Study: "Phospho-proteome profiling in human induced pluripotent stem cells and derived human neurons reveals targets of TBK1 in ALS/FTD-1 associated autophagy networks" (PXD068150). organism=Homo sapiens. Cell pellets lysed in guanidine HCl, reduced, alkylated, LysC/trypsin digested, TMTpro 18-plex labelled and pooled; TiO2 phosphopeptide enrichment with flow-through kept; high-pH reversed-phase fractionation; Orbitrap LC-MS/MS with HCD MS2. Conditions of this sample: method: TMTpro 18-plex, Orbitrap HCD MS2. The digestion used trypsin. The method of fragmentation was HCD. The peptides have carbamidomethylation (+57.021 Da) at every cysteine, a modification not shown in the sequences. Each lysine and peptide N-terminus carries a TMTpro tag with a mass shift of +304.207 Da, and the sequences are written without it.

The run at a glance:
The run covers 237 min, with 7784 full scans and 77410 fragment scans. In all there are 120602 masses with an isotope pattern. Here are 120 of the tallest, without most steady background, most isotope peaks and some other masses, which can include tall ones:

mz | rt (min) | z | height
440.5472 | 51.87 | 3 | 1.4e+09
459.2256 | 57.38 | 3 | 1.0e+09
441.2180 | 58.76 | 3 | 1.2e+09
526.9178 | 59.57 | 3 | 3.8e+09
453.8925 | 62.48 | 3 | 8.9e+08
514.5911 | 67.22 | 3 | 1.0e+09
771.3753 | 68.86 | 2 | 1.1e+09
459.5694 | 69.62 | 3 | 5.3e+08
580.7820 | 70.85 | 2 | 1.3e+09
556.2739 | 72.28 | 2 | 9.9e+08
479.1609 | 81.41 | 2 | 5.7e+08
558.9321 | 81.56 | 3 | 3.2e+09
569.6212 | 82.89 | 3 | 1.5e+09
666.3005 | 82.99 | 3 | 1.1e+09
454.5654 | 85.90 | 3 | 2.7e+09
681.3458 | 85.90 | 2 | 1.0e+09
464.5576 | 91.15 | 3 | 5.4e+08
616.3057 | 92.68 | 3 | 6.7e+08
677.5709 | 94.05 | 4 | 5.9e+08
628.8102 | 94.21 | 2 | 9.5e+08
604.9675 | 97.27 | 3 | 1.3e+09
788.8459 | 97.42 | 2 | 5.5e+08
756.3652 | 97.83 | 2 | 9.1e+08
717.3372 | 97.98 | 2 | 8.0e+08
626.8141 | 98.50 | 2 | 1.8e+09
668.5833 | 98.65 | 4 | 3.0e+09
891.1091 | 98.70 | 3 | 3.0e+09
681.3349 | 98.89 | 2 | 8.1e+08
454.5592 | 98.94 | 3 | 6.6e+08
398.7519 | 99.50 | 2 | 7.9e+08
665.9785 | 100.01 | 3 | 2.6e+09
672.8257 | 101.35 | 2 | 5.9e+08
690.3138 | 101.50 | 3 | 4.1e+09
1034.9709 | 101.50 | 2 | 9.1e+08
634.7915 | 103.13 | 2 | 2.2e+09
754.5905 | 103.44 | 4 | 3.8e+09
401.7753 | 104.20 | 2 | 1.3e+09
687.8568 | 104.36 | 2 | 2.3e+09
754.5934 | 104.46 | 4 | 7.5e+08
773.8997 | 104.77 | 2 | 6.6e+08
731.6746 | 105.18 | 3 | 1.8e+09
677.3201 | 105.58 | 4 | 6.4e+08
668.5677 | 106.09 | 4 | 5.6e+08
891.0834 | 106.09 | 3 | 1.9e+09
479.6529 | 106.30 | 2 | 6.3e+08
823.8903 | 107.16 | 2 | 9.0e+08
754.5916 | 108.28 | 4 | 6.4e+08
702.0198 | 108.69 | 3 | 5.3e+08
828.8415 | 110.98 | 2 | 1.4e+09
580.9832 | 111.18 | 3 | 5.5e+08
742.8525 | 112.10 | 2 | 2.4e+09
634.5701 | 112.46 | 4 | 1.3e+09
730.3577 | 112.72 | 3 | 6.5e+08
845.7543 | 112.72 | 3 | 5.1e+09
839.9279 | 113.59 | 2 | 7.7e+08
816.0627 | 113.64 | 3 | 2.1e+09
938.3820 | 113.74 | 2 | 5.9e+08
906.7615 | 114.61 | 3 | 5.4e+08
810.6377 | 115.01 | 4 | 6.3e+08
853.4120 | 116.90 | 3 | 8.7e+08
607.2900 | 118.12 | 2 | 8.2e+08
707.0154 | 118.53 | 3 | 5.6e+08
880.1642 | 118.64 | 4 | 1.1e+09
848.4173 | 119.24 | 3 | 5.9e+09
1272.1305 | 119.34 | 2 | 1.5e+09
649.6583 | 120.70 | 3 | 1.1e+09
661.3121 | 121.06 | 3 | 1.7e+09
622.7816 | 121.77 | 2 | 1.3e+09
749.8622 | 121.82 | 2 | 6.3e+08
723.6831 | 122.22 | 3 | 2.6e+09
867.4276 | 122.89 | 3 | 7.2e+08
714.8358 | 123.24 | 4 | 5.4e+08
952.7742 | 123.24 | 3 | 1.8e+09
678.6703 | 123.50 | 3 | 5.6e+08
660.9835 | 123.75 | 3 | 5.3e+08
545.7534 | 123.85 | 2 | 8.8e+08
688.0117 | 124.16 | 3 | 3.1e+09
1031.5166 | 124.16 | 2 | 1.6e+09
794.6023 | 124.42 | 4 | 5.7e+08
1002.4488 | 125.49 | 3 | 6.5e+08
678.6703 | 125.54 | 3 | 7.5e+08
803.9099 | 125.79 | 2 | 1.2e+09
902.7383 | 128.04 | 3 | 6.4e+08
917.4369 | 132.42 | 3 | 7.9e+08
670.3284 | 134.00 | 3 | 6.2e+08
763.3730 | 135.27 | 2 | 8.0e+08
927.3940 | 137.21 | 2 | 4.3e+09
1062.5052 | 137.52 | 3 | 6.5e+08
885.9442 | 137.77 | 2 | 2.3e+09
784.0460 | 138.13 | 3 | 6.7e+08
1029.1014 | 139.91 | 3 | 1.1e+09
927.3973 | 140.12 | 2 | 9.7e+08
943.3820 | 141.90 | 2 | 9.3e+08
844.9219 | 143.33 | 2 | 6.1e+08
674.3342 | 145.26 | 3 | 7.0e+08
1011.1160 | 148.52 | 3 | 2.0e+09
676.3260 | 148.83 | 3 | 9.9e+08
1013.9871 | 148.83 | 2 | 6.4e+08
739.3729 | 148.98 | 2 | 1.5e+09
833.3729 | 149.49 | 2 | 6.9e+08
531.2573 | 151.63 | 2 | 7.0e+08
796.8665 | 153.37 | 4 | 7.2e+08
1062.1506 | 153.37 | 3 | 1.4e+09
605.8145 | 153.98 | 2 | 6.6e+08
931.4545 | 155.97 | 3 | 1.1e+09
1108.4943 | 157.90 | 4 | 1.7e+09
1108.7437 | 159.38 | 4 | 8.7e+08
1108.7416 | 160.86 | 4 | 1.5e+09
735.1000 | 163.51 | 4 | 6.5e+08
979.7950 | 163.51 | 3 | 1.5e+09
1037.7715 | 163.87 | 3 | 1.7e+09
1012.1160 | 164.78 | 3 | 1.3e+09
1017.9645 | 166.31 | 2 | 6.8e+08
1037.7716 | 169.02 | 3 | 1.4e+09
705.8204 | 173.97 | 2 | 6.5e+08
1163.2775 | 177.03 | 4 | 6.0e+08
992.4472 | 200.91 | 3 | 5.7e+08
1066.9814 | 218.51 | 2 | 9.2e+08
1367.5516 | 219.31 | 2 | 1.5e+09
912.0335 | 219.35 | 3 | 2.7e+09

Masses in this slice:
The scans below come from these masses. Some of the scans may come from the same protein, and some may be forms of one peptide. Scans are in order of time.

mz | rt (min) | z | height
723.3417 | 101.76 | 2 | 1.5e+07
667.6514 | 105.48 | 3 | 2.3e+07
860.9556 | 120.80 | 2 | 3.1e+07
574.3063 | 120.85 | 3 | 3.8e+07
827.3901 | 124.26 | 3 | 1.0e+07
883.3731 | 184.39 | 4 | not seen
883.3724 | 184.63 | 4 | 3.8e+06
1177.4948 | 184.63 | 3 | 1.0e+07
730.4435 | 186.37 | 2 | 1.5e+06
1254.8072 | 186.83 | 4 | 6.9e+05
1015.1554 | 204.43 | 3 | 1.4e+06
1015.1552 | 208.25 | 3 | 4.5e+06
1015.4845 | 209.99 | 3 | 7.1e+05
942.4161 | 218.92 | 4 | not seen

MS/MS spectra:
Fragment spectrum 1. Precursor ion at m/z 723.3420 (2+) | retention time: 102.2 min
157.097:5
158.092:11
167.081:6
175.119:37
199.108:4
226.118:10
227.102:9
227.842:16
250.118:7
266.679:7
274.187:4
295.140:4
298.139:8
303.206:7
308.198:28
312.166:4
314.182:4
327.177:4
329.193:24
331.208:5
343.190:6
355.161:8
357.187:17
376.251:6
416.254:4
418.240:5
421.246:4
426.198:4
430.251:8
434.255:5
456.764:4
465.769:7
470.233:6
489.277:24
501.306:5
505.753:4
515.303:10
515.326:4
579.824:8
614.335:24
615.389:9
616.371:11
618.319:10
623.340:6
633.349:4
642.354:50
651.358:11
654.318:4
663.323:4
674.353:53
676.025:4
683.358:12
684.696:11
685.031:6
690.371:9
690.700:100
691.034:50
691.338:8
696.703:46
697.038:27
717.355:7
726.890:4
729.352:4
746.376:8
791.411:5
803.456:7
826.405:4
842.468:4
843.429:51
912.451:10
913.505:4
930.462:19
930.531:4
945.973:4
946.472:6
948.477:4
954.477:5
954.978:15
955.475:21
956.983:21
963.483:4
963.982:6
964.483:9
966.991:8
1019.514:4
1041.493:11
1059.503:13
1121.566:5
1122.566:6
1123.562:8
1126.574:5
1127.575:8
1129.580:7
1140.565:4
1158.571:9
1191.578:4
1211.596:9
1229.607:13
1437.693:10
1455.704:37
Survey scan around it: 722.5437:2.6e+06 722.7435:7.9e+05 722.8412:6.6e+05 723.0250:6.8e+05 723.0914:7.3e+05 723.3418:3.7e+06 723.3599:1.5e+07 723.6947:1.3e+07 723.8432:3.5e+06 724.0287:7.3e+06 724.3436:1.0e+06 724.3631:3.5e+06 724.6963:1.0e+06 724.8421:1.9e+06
Sequence: EAGGALM[Oxidation]S[Phospho]PGR (prob. 0.98)
From: C2 calcium-dependent domain-containing protein 4C (C2CD4C, Q8TF44)
Peaks accounted for:
mz,ion
158.09,y1-NH3
175.12,y1
312.17,y3-NH3
329.19,y3
434.26,b1
674.35,p-H3PO4^2
690.37,b5
691.34,p-CH4SO^2
803.46,b6
1019.51,b8-H3PO4

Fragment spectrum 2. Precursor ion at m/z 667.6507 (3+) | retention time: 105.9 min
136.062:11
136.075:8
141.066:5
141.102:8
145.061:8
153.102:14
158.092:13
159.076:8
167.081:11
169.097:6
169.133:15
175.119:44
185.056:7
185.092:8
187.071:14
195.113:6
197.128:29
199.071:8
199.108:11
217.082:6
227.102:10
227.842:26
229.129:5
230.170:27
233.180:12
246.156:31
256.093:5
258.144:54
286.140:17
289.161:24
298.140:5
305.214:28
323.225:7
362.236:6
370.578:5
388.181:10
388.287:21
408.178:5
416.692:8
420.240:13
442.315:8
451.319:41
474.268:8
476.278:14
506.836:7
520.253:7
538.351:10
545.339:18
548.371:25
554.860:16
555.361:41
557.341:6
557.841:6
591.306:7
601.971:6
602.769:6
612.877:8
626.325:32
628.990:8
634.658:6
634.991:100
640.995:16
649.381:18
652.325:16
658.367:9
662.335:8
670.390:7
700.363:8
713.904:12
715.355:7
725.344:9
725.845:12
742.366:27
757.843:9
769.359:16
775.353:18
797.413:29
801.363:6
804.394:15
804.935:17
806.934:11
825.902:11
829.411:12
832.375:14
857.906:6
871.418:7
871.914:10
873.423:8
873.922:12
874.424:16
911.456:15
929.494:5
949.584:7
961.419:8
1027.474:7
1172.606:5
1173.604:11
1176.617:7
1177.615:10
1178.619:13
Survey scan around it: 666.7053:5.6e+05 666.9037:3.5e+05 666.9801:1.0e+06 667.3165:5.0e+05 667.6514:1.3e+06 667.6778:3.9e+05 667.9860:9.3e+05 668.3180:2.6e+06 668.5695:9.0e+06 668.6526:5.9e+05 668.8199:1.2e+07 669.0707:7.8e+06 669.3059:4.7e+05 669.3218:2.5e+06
Sequence: DYS[Phospho]PSRNPPEVEAR (prob. 0.99)
From: Fibrosin-1-like protein (FBRSL1, Q9HCM7)
Peaks accounted for:
mz,ion
136.08,Imm-Y
158.09,y1-NH3
175.12,y1
229.13,y2-NH3
246.16,y2
305.21,whole tag
420.24,b1
474.27,y4
602.77,b7^2
626.33,y11^2
634.99,p-H3PO4^3
652.33,b3-H3PO4
700.36,y6
715.36,b10-H3PO4^2
742.37,y13-H3PO4^2
797.41,y7
829.41,b12-H3PO4^2
911.46,y8

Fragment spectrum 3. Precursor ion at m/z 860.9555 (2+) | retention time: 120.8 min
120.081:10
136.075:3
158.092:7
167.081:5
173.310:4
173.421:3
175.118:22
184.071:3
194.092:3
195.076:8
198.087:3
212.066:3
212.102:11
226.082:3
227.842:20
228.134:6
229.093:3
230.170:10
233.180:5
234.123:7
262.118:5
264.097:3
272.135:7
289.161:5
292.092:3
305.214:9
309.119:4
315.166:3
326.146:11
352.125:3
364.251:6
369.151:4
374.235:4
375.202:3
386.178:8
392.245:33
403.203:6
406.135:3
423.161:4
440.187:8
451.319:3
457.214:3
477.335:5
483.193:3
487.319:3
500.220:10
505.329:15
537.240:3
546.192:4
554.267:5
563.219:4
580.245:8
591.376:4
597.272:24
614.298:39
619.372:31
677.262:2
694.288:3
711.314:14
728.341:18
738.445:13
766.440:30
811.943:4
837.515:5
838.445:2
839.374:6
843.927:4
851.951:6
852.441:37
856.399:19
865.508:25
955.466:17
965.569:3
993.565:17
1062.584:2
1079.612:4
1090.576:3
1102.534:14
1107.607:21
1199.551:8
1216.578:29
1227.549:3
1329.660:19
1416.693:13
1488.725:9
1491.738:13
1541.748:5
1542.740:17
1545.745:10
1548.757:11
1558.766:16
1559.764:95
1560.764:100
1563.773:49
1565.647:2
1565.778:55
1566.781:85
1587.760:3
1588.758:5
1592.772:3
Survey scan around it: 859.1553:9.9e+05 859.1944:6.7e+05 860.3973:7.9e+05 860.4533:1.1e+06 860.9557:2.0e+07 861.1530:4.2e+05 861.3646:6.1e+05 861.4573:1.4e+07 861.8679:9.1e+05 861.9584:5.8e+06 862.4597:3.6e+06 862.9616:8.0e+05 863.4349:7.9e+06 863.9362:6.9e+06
Sequence: SINFVQNPNNNR (prob. 0.99)
From: Tetratricopeptide repeat protein 1 (TTC1, Q99614)
Peaks accounted for:
mz,ion
120.08,Imm-F
158.09,y1-NH3
175.12,y1
212.10,int(NP)
228.13,int(IN)
229.09,int(NN)
234.12,int(NF-CO)
262.12,int(NF)
272.14,y2-NH3
289.16,y2
305.21,whole tag
326.15,int(NPN)
364.25,a1
375.20,int(INF)
386.18,y3-NH3
392.25,b1
403.20,y3
440.19,int(NPNN)
477.34,a2
487.32,b2-H2O
500.22,y4-NH3
505.33,b2
591.38,a3
597.27,y5-NH3
614.30,y5
619.37,b3
711.31,y6-NH3
728.34,y6
738.45,a4
766.44,b4
837.52,a5
839.37,y7-NH3
851.95,p-H2O^2
852.44,p-NH3^2
856.40,y7
865.51,b5
955.47,y8
965.57,a6
993.57,b6
1079.61,a7
1090.58,b7-NH3
1102.53,y9
1107.61,b7
1199.55,y10-NH3
1216.58,y10
1329.66,y11

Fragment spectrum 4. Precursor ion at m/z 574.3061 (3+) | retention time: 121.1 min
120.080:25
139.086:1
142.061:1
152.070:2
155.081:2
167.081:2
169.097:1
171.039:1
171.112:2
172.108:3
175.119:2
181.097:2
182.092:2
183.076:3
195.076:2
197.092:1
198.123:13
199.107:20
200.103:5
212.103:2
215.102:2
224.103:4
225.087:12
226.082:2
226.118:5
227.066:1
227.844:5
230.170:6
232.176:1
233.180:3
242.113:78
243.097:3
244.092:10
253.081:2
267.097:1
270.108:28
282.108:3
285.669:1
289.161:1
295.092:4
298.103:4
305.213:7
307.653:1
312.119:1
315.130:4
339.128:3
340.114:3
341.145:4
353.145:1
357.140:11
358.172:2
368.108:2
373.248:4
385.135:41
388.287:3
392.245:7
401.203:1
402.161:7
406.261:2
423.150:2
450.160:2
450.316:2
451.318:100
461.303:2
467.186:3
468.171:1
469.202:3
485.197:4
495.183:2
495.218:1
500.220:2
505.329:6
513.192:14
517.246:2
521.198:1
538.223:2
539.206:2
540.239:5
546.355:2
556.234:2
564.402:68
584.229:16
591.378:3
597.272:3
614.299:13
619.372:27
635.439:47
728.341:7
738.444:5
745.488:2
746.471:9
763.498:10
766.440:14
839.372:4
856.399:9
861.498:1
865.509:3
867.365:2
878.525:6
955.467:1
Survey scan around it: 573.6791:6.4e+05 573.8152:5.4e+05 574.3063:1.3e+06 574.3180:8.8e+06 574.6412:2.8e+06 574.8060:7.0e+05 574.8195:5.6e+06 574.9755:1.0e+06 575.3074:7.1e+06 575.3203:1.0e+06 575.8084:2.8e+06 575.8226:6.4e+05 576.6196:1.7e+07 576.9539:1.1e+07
The same neutral mass as scan 3, in a different charge state and at about the same time. Recurring here: scan 3's b4, b5, y1, y2, y5, y6, y7 and y8.
Sequence: SINFVQNPNNNR (prob. 0.99)
From: Tetratricopeptide repeat protein 1 (TTC1, Q99614)
Peaks accounted for:
mz,ion
120.08,Imm-F
175.12,y1
289.16,y2
305.21,whole tag
307.65,y5^2
392.25,b1
500.22,y4-NH3
505.33,b2
517.25,y4
591.38,a3
597.27,y5-NH3
614.30,y5
619.37,b3
728.34,y6
738.44,a4
766.44,b4
839.37,y7-NH3
856.40,y7
865.51,b5
955.47,y8

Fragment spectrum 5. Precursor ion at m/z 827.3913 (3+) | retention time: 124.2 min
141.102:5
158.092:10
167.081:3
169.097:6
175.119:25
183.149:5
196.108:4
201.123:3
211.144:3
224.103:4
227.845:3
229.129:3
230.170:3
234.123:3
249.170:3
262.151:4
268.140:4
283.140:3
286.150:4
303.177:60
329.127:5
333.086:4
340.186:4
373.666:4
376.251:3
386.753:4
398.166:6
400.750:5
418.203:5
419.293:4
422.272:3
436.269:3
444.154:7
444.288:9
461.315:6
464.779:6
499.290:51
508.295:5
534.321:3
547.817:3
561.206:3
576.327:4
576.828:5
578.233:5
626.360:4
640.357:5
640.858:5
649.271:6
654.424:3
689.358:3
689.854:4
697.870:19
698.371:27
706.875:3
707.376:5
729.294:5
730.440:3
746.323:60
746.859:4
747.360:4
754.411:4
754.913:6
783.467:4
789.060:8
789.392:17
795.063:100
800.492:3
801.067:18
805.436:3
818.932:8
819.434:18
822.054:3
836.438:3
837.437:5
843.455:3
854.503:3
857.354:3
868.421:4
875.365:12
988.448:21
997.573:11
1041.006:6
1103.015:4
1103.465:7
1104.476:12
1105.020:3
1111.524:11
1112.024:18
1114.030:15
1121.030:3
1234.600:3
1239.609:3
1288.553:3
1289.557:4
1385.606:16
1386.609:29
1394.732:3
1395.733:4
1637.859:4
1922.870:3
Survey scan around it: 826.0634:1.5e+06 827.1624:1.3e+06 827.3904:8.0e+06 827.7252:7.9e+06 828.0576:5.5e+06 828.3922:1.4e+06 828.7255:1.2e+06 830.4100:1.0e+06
Sequence: RPLEAGS[Phospho]PGQDLEPACDGAR (prob. 0.99)
From: Fibrosin-1-like protein (FBRSL1, Q9HCM7)
Peaks accounted for:
mz,ion
141.10,int(PA-CO)
158.09,y1-NH3
169.10,int(PA)
175.12,y1
183.15,int(PL-CO)
211.14,int(PL)
229.13,y2-NH3
283.14,int(PGQ)
286.15,y3-NH3
303.18,y3
329.13,int(PAC)
333.09,int(CDG)
340.19,int(PLE)
373.67,y7^2
398.17,int(PGQD)
400.75,b4^2
418.20,y4
436.27,b5^2
444.15,int(PACD)
461.32,b1
464.78,b6^2
499.29,b7-H3PO4^2
547.82,b8-H3PO4^2
561.21,y5-NH3
576.33,b9-H3PO4^2
576.83,b9-H3PO4^2 isotope
578.23,y5
640.36,b10-H3PO4^2
640.86,b10-H3PO4^2 isotope
649.27,y6
654.42,b3-NH3
697.87,b11-H3PO4^2
698.37,b11-H3PO4^2 isotope
729.29,y7-NH3
746.32,y7
746.86,b11^2
747.36,b11^2 isotope
754.41,b12-H3PO4^2
754.91,b12-H3PO4^2 isotope
783.47,b4-NH3
800.49,b4
818.93,b13-H3PO4^2
854.50,b5-NH3
857.35,y8-H2O
875.37,y8
988.45,y9
997.57,b7-H3PO4
1288.55,y12
1289.56,y12 isotope
1385.61,y13
1394.73,b11-H3PO4
1395.73,b11-H3PO4 isotope

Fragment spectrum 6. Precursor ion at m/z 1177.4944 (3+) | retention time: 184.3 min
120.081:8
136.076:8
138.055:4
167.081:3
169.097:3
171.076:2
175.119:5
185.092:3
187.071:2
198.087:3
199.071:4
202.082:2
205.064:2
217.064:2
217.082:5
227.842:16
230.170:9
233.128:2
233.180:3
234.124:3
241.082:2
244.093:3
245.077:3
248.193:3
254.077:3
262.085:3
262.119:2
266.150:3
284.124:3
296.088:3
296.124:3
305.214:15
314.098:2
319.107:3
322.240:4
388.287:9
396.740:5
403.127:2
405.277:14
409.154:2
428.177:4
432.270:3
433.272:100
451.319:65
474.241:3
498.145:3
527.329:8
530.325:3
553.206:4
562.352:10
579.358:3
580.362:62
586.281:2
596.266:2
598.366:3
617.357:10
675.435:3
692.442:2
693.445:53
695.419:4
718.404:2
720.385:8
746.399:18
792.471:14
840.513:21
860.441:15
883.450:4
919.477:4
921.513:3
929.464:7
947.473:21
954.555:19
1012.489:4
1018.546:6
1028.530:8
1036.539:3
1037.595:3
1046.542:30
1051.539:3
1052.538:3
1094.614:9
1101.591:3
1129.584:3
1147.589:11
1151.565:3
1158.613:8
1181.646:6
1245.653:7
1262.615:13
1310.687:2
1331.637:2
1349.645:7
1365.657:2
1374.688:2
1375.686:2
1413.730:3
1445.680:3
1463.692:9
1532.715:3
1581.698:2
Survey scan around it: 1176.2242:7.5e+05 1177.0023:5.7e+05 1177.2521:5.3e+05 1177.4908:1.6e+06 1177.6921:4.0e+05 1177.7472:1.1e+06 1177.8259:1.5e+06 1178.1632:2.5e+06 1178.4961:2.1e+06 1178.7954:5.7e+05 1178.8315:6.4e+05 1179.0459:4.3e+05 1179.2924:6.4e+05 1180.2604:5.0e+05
Sequence: QPSENSVTDSNS[Phospho]DS[Phospho]EDESGM[Oxidation]NFLEK (prob. 0.95)
From: Cell division cycle-associated protein 7 (CDCA7, Q9BWT1)
Peaks accounted for:
mz,ion
120.08,Imm-F
167.08,int(PS-H2O)
185.09,int(PS)
199.07,int(SE-H2O)
202.08,int(NS)
205.06,int(GM[Oxidation])
217.08,int(SE)
234.12,int(NF-CO)
244.09,int(EN)
245.08,int(ED)
262.09,int(M[Oxidation]N)
262.12,int(NF)
305.21,whole tag
319.11,int(GM[Oxidation]N)
405.28,a1
409.15,int(M[Oxidation]NF)
428.18,int(PSEN)
433.27,b1
451.32,y1
530.33,b2
562.35,y2-H2O
580.36,y2
617.36,b3
675.44,y3-H2O
693.45,y3
718.40,a4
746.40,b4
840.51,y4
860.44,b5
919.48,a6
929.46,b6-H2O
947.47,b6
954.56,y5
1018.55,a7
1028.53,b7-H2O
1037.60,y6-CH4SO
1046.54,b7
1094.61,y7-CH4SO
1101.59,y6
1129.58,b8-H2O
1147.59,b8
1158.61,y7
1181.65,y8-CH4SO
1245.65,y8
1262.62,b9
1310.69,y9-CH4SO
1331.64,b10-H2O
1349.65,b10
1374.69,y9
1375.69,y9 isotope
1445.68,b11-H2O
1463.69,b11
1532.72,b12-H3PO4

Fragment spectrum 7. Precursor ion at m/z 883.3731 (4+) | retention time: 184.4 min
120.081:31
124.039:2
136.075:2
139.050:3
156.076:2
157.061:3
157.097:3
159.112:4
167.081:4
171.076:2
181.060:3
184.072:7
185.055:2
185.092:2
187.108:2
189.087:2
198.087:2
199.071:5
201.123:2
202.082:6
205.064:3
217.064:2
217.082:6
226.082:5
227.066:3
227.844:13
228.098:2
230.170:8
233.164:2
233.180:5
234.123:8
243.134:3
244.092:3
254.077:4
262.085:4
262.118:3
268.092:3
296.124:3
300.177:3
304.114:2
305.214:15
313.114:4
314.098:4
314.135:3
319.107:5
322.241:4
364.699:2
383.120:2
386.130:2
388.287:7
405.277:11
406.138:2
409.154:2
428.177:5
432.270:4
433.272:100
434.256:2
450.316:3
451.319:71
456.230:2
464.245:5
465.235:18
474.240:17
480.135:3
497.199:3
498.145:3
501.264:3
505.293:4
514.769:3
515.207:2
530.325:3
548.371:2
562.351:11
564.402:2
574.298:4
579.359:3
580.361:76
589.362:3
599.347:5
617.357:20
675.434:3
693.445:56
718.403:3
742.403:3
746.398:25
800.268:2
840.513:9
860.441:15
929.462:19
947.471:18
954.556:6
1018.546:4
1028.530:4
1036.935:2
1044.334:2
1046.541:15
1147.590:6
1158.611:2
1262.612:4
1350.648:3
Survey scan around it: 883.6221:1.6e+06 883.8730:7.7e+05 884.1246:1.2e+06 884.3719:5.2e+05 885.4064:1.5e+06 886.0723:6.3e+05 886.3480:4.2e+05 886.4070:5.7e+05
Sequence: QPSENSVTDS[Phospho]NS[Phospho]DSEDESGM[Oxidation]NFLEK (prob. 0.25); alternatively QPSENSVTDS[Phospho]NSDS[Phospho]EDESGM[Oxidation]NFLEK (prob. 0.20); alternatively QPSENSVTDSNS[Phospho]DS[Phospho]EDESGM[Oxidation]NFLEK (prob. 0.15); alternatively QPSENSVTDS[Phospho]NSDSEDES[Phospho]GM[Oxidation]NFLEK (prob. 0.10)
The peaks do not settle the modification site.
From: Cell division cycle-associated protein 7 (CDCA7, Q9BWT1), if the peptide is right
Peaks accounted for (first sequence):
mz,ion
120.08,Imm-F
157.10,int(PS-CO)
159.11,int(SV-CO)
167.08,int(PS-H2O)
184.07,int(NS-H2O)
185.09,int(PS)
187.11,int(SV)
189.09,int(SE-CO)
199.07,int(SE-H2O)
201.12,int(VT)
202.08,int(NS)
205.06,int(GM[Oxidation])
217.08,int(SE)
226.08,int(EN-H2O)
234.12,int(NF-CO)
243.13,int(LE)
244.09,int(EN)
262.09,int(M[Oxidation]N)
262.12,int(NF)
296.12,int(PSE-H2O)
305.21,whole tag
314.14,int(PSE)
319.11,int(GM[Oxidation]N)
405.28,a1
406.14,int(SGM[Oxidation]N)
409.15,int(M[Oxidation]NF)
428.18,int(PSEN)
433.27,b1
451.32,y1
515.21,int(PSENS)
530.33,b2
562.35,y2-H2O
580.36,y2
589.36,a3
599.35,b3-H2O
617.36,b3
675.43,y3-H2O
693.45,y3
718.40,a4
746.40,b4
840.51,y4
860.44,b5
929.46,b6-H2O
947.47,b6
954.56,y5
1018.55,a7
1028.53,b7-H2O
1046.54,b7
1147.59,b8
1158.61,y7
1262.61,b9

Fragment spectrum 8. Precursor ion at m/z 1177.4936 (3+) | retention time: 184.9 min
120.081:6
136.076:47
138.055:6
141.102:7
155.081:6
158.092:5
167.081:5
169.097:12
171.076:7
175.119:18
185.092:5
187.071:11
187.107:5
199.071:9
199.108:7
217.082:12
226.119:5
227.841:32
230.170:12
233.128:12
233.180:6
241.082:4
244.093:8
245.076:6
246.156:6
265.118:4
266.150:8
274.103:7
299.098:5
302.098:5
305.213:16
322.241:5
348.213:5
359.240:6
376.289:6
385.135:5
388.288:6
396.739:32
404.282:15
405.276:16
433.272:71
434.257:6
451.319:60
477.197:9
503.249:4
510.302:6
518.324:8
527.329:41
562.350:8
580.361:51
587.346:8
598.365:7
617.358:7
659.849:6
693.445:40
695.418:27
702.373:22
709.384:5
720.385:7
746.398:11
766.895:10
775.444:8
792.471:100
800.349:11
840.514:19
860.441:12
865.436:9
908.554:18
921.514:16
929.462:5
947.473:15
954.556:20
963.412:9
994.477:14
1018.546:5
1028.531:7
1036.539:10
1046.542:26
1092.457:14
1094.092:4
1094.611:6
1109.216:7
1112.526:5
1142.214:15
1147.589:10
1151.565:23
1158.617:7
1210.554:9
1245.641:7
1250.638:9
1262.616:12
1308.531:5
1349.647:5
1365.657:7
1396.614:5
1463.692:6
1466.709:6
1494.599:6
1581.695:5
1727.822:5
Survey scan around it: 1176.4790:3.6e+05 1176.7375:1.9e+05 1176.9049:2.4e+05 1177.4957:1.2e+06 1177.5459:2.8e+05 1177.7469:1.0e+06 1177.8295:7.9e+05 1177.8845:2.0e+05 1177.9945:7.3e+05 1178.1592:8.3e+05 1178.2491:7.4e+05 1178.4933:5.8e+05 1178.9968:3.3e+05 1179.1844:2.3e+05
The same precursor as scan 6. Shared peaks include that scan's b11, y1, y2, y3, y4, y5, y7 and y8.
Sequence: QPSENSVTDSNS[Phospho]DS[Phospho]EDESGM[Oxidation]NFLEK (prob. 0.85); alternatively QPSENSVTDSNSDS[Phospho]EDES[Phospho]GM[Oxidation]NFLEK (prob. 0.05)
The peaks do not settle the modification site.
From: Cell division cycle-associated protein 7 (CDCA7, Q9BWT1)
Peaks accounted for (first sequence):
mz,ion
120.08,Imm-F
274.10,int(ESG)
305.21,whole tag
405.28,a1
433.27,b1
451.32,y1
562.35,y2-H2O
580.36,y2
617.36,b3
693.45,y3
746.40,b4
840.51,y4
860.44,b5
929.46,b6-H2O
947.47,b6
954.56,y5
1018.55,a7
1028.53,b7-H2O
1046.54,b7
1094.61,y7-CH4SO
1147.59,b8
1158.62,y7
1245.64,y8
1262.62,b9
1349.65,b10
1463.69,b11

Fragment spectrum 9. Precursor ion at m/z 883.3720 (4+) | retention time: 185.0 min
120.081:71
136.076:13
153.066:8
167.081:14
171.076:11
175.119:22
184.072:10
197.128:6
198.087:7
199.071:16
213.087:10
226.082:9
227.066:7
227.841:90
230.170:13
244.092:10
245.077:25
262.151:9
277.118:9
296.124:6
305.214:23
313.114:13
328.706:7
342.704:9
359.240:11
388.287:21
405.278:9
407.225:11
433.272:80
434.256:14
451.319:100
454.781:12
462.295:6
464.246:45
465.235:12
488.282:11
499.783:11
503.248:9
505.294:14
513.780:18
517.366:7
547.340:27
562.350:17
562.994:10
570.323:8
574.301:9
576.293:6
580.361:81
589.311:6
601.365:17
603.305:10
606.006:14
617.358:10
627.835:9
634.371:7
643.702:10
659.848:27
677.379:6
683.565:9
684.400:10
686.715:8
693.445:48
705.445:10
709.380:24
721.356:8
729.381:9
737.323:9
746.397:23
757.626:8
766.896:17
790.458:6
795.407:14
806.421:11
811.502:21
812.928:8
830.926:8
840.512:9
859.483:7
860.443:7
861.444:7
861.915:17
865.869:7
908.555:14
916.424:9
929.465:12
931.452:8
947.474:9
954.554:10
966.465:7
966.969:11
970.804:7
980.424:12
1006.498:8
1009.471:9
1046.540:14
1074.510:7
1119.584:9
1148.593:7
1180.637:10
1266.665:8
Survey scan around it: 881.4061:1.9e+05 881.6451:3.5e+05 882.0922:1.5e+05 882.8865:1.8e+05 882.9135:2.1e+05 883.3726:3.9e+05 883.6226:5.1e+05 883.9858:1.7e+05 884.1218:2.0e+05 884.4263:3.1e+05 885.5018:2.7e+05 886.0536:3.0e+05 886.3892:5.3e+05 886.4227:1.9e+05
Sequence: QPSENSVTDS[Phospho]NS[Phospho]DSEDESGM[Oxidation]NFLEK (prob. 0.20); alternatively QPSENSVTDS[Phospho]NSDS[Phospho]EDESGM[Oxidation]NFLEK (prob. 0.15); alternatively QPSENSVTDSNS[Phospho]DS[Phospho]EDESGM[Oxidation]NFLEK (prob. 0.15); alternatively QPSENSVTDS[Phospho]NSDSEDES[Phospho]GM[Oxidation]NFLEK (prob. 0.10)
The peaks do not settle the modification site.
From: Cell division cycle-associated protein 7 (CDCA7, Q9BWT1), if the peptide is right
Peaks accounted for (first sequence):
mz,ion
120.08,Imm-F
305.21,whole tag
405.28,a1
433.27,b1
451.32,y1
562.35,y2-H2O
580.36,y2
617.36,b3
693.45,y3
746.40,b4
840.51,y4
860.44,b5
861.44,b5 isotope
929.47,b6-H2O
947.47,b6
954.55,y5
1046.54,b7

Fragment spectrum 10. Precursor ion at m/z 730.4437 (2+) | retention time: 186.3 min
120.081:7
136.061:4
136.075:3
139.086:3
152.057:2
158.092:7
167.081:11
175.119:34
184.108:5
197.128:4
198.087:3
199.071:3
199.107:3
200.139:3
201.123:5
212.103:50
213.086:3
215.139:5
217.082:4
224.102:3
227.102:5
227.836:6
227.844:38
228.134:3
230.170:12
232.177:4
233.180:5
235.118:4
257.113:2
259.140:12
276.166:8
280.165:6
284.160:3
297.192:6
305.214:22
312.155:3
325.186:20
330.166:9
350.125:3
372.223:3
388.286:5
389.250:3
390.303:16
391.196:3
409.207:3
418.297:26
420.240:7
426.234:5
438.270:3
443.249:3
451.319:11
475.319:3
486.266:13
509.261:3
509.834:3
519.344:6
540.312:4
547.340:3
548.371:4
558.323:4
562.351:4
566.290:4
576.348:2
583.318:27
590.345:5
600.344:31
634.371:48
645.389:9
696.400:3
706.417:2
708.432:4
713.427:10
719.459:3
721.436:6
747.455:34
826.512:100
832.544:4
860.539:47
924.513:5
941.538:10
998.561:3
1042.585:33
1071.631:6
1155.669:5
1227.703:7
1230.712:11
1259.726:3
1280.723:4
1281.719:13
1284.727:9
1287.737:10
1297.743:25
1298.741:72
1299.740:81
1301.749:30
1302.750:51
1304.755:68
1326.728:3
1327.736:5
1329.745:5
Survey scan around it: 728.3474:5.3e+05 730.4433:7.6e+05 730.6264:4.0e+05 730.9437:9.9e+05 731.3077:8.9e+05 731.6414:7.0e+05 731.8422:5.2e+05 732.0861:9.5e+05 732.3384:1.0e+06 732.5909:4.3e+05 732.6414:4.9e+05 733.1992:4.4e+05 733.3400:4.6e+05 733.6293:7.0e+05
Sequence: ITDLLPNITR (prob. 0.99)
From: Man(5)GlcNAc(2)-PP-dolichol translocation protein RFT1 (RFT1, Q96AA3)
Peaks accounted for:
mz,ion
158.09,y1-NH3
175.12,y1
259.14,y2-NH3
276.17,y2
305.21,whole tag
312.16,int(TDL-H2O)
325.19,int(LPN)
330.17,int(TDL)
372.22,y3-NH3
389.25,y3
390.30,a1
418.30,b1
426.23,int(PNIT)
438.27,int(LLPN)
443.25,int(TDLL)
486.27,y4-NH3
519.34,b2
583.32,y5-NH3
600.34,y5
634.37,b3
696.40,y6-NH3
713.43,y6
719.46,a4
721.44,p-H2O^2
747.46,b4
826.51,y7
832.54,a5
860.54,b5
924.51,y8-NH3
941.54,y8
1042.59,y9
1071.63,b7

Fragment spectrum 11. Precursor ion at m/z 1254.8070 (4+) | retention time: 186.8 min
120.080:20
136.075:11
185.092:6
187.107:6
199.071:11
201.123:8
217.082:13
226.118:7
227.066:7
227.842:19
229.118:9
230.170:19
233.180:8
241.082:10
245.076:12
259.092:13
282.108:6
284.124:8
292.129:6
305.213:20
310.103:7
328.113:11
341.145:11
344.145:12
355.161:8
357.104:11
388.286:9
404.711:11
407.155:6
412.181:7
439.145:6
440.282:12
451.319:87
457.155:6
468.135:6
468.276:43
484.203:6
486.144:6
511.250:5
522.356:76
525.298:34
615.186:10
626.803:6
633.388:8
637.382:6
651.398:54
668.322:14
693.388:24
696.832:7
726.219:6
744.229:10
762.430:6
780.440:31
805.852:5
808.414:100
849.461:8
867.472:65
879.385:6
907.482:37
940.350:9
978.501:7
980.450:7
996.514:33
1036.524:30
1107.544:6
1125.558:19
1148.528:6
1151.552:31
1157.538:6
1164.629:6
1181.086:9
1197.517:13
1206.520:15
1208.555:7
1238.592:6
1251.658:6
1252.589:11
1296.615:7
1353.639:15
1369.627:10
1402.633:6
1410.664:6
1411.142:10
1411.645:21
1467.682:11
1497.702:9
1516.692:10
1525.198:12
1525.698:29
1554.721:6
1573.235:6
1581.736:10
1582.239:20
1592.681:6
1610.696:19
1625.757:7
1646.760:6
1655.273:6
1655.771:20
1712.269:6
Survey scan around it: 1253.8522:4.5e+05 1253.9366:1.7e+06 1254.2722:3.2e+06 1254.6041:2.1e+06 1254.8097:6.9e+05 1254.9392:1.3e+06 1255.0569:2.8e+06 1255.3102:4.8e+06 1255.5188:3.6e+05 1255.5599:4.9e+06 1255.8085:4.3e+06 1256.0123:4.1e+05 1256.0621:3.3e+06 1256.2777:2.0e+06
Sequence: no peptide assigned

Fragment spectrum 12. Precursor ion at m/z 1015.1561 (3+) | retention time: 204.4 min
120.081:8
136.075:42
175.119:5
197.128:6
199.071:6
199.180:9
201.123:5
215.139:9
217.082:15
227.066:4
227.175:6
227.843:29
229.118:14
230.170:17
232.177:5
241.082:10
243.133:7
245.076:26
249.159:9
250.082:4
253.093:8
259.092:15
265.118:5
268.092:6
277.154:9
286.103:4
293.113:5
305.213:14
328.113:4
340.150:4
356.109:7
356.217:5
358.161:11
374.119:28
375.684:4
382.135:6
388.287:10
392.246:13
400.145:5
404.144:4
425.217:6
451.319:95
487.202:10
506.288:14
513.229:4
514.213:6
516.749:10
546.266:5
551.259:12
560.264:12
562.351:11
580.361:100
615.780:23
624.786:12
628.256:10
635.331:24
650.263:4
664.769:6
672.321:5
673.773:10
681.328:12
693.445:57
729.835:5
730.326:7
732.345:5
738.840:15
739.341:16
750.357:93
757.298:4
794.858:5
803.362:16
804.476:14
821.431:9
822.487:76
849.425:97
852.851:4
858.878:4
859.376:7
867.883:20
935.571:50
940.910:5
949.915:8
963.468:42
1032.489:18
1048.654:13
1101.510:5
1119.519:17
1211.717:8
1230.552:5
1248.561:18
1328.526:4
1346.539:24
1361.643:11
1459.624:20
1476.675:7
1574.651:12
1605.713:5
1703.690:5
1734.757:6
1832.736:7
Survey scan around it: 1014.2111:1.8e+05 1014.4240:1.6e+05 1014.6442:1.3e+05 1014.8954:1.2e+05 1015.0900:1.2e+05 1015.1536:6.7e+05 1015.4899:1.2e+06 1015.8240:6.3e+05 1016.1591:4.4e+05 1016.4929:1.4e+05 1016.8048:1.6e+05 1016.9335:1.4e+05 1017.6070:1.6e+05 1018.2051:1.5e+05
Sequence: SNEDVNS[Phospho]SELDEEYLIELEK (prob. 0.95)
From: Tetratricopeptide repeat protein 1 (TTC1, Q99614)
Peaks accounted for:
mz,ion
136.08,Imm-Y
199.07,int(SE-H2O)
199.18,int(LI-CO)
201.12,int(LD-CO)
215.14,int(EL-CO)
217.08,int(SE)
227.07,int(ED-H2O)
227.18,int(LI)
229.12,int(LD)
241.08,int(EE-H2O)
243.13,int(EL)
245.08,int(ED)
249.16,int(YL-CO)
259.09,int(EE)
265.12,int(EY-CO)
277.15,int(YL)
293.11,int(EY)
305.21,whole tag
340.15,int(ELD-H2O)
356.11,int(DEE-H2O)
356.22,int(LIE)
358.16,int(ELD)
374.12,int(DEE)
392.25,b1
451.32,y1
487.20,int(ELDE)
506.29,b2
562.35,y2-H2O
580.36,y2
635.33,b3
693.45,y3
732.35,b4-H2O
750.36,b4
804.48,y4-H2O
821.43,a5
822.49,y4
849.43,b5
935.57,y5
963.47,b6
1032.49,b7-H3PO4
1048.65,y6
1119.52,b8-H3PO4
1211.72,y7
1248.56,b9-H3PO4
1328.53,b9-H2O
1346.54,b9
1361.64,b10-H3PO4
1459.62,b10
1476.68,b11-H3PO4
1574.65,b11
1605.71,b12-H3PO4
1703.69,b12
1734.76,b13-H3PO4
1832.74,b13

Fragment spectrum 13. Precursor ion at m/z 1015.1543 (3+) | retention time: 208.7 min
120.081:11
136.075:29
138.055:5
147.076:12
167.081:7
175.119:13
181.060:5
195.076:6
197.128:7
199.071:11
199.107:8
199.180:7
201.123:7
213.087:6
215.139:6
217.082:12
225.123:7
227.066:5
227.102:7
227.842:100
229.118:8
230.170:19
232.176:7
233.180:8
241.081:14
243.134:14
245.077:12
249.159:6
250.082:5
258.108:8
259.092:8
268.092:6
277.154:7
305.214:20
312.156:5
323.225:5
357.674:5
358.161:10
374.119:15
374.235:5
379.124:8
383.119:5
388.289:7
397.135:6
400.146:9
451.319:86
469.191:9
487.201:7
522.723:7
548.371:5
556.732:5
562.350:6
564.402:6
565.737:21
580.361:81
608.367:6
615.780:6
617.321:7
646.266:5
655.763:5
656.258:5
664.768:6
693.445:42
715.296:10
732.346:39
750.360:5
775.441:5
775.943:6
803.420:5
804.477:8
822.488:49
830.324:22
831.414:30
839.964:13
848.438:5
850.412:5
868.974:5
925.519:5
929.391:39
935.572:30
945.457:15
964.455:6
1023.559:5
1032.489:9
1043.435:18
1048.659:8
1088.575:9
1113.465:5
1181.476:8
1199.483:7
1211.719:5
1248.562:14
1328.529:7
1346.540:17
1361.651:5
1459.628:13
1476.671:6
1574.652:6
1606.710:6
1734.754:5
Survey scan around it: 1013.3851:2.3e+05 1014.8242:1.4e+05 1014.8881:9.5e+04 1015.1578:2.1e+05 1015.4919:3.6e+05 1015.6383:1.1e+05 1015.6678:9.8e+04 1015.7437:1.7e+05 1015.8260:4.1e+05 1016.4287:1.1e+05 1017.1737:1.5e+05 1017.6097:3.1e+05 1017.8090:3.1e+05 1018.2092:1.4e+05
The same precursor as scan 12, but 4 min later. A modification may sit on another residue here, which would move the fragments between the two sites. Recurring here: that scan's b11, y1, y2, y3, y4, y5, y6 and y7.
Sequence: S[Phospho]NEDVNSSELDEEYLIELEK (prob. 0.99)
From: Tetratricopeptide repeat protein 1 (TTC1, Q99614)
Peaks accounted for:
mz,ion
136.08,Imm-Y
199.07,int(SE-H2O)
201.12,int(LD-CO)
215.14,int(EL-CO)
217.08,int(SE)
225.12,int(EL-H2O)
227.07,int(ED-H2O)
229.12,int(LD)
241.08,int(EE-H2O)
243.13,int(EL)
245.08,int(ED)
249.16,int(YL-CO)
259.09,int(EE)
277.15,int(YL)
305.21,whole tag
358.16,int(ELD)
374.12,int(DEE)
451.32,y1
487.20,int(ELDE)
562.35,y2-H2O
580.36,y2
617.32,b3-H3PO4
693.45,y3
715.30,b3
732.35,b4-H3PO4
804.48,y4-H2O
822.49,y4
830.32,b4
831.41,b5-H3PO4
929.39,b5
935.57,y5
945.46,b6-H3PO4
1032.49,b7-H3PO4
1043.44,b6
1048.66,y6
1199.48,b8-H2O
1211.72,y7
1248.56,b9-H3PO4
1328.53,b9-H2O
1346.54,b9
1361.65,b10-H3PO4
1459.63,b10
1476.67,b11-H3PO4
1574.65,b11
1734.75,b13-H3PO4

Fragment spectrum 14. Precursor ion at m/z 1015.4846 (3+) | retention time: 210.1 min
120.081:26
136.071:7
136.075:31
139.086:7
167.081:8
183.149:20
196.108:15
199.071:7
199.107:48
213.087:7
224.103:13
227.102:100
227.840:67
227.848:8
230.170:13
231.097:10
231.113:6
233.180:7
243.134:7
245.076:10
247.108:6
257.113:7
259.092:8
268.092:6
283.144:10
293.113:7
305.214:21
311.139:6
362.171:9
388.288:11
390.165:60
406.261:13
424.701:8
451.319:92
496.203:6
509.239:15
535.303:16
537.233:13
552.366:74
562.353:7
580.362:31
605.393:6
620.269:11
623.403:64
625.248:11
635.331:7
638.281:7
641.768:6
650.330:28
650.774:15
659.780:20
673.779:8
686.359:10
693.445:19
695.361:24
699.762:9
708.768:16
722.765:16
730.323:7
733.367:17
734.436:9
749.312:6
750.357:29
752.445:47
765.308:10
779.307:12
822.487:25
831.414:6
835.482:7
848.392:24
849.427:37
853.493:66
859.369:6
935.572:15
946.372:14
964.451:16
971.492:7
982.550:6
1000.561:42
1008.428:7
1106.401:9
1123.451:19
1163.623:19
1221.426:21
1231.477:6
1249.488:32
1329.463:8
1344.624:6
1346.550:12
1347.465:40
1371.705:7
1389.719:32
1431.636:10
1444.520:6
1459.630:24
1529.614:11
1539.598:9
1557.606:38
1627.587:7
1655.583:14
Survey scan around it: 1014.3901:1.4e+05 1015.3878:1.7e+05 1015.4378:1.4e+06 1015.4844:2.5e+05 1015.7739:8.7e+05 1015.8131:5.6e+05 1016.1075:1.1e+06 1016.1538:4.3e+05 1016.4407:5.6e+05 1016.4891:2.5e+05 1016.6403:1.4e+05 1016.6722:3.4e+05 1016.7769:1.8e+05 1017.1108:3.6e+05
Relative to scan 12, the neutral mass is about 0.99 Da heavier. The peaks in common include that scan's b3, b4, b5, y1, y2, y3, y4 and y5. Moved by the same mass: that scan's b6 to 964.45.
Sequence: SNEDVN[Deamidated]S[Phospho]SELDEEYLIELEK (prob. 0.65); alternatively SNEDVNS[Phospho]SELDEEYLIELEK isolated at M+1 (prob. 0.25)
Deamidation and a 13C precursor both add about 1 Da.
From: Tetratricopeptide repeat protein 1 (TTC1, Q99614)
Peaks accounted for (first sequence):
mz,ion
136.08,Imm-Y
305.21,whole tag
451.32,y1
562.35,y2-H2O
580.36,y2
635.33,b3
693.45,y3
750.36,b4
822.49,y4
831.41,b5-H2O
849.43,b5
935.57,y5
964.45,b6

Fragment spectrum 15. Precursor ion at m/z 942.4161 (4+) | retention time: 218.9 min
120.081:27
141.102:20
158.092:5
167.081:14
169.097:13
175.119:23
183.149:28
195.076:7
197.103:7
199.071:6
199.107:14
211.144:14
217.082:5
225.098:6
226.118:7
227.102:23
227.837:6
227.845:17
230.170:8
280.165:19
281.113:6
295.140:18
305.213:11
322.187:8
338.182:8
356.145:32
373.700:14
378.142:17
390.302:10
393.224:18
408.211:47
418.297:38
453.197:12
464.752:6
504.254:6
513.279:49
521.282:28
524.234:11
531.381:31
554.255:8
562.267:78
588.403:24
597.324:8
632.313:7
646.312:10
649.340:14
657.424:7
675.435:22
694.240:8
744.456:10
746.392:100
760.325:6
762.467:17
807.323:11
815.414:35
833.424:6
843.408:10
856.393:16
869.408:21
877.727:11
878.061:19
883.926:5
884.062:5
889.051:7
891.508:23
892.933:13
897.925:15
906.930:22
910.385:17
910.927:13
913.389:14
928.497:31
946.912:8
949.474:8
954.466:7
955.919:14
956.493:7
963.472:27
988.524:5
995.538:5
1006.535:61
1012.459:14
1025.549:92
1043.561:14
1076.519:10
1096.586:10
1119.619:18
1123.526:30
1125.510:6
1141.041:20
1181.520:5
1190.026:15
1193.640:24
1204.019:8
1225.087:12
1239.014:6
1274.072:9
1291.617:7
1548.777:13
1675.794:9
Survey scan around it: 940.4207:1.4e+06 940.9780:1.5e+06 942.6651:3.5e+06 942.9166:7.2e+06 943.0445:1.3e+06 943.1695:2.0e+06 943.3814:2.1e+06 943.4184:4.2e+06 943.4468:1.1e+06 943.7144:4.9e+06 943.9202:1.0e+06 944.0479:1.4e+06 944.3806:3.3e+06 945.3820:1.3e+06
Sequence: none found

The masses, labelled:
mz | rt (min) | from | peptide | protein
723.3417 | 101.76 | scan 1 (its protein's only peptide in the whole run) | EAGGALM[Oxidation]S[Phospho]PGR | C2CD4C (rests on one peptide)
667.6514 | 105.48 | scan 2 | DYS[Phospho]PSRNPPEVEAR | FBRSL1
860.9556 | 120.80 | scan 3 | SINFVQNPNNNR | TTC1
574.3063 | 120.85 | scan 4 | SINFVQNPNNNR | TTC1
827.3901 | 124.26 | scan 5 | RPLEAGS[Phospho]PGQDLEPACDGAR | FBRSL1
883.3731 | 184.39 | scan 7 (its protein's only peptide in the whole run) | QPSENSVTDS[Phospho]NS[Phospho]DSEDESGM[Oxidation]NFLEK (only a guess) | CDCA7, if the peptide is right (rests on one peptide)
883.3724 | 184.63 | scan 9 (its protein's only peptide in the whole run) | QPSENSVTDS[Phospho]NS[Phospho]DSEDESGM[Oxidation]NFLEK (only a guess) | CDCA7, if the peptide is right (rests on one peptide)
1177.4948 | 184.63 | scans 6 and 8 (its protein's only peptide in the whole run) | QPSENSVTDSNS[Phospho]DS[Phospho]EDESGM[Oxidation]NFLEK | CDCA7 (rests on one peptide)
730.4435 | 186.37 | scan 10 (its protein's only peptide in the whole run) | ITDLLPNITR | RFT1 (rests on one peptide)
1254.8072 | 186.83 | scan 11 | unassigned | -
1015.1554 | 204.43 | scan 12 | SNEDVNS[Phospho]SELDEEYLIELEK | TTC1
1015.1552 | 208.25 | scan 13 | S[Phospho]NEDVNSSELDEEYLIELEK | TTC1
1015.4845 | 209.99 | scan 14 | SNEDVN[Deamidated]S[Phospho]SELDEEYLIELEK (uncertain) | TTC1
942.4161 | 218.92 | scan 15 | unassigned | -

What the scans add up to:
- Scans 2 and 5: 2 peptides of Fibrosin-1-like protein (FBRSL1, Q9HCM7). These scans cover residues 135-154 and 1032-1045 of its 1045 residues.
- Scans 3, 4, 12, 13 and 14: 2 peptides of Tetratricopeptide repeat protein 1 (TTC1, Q99614). These scans cover residues 83-102 and 281-292 of its 292 residues.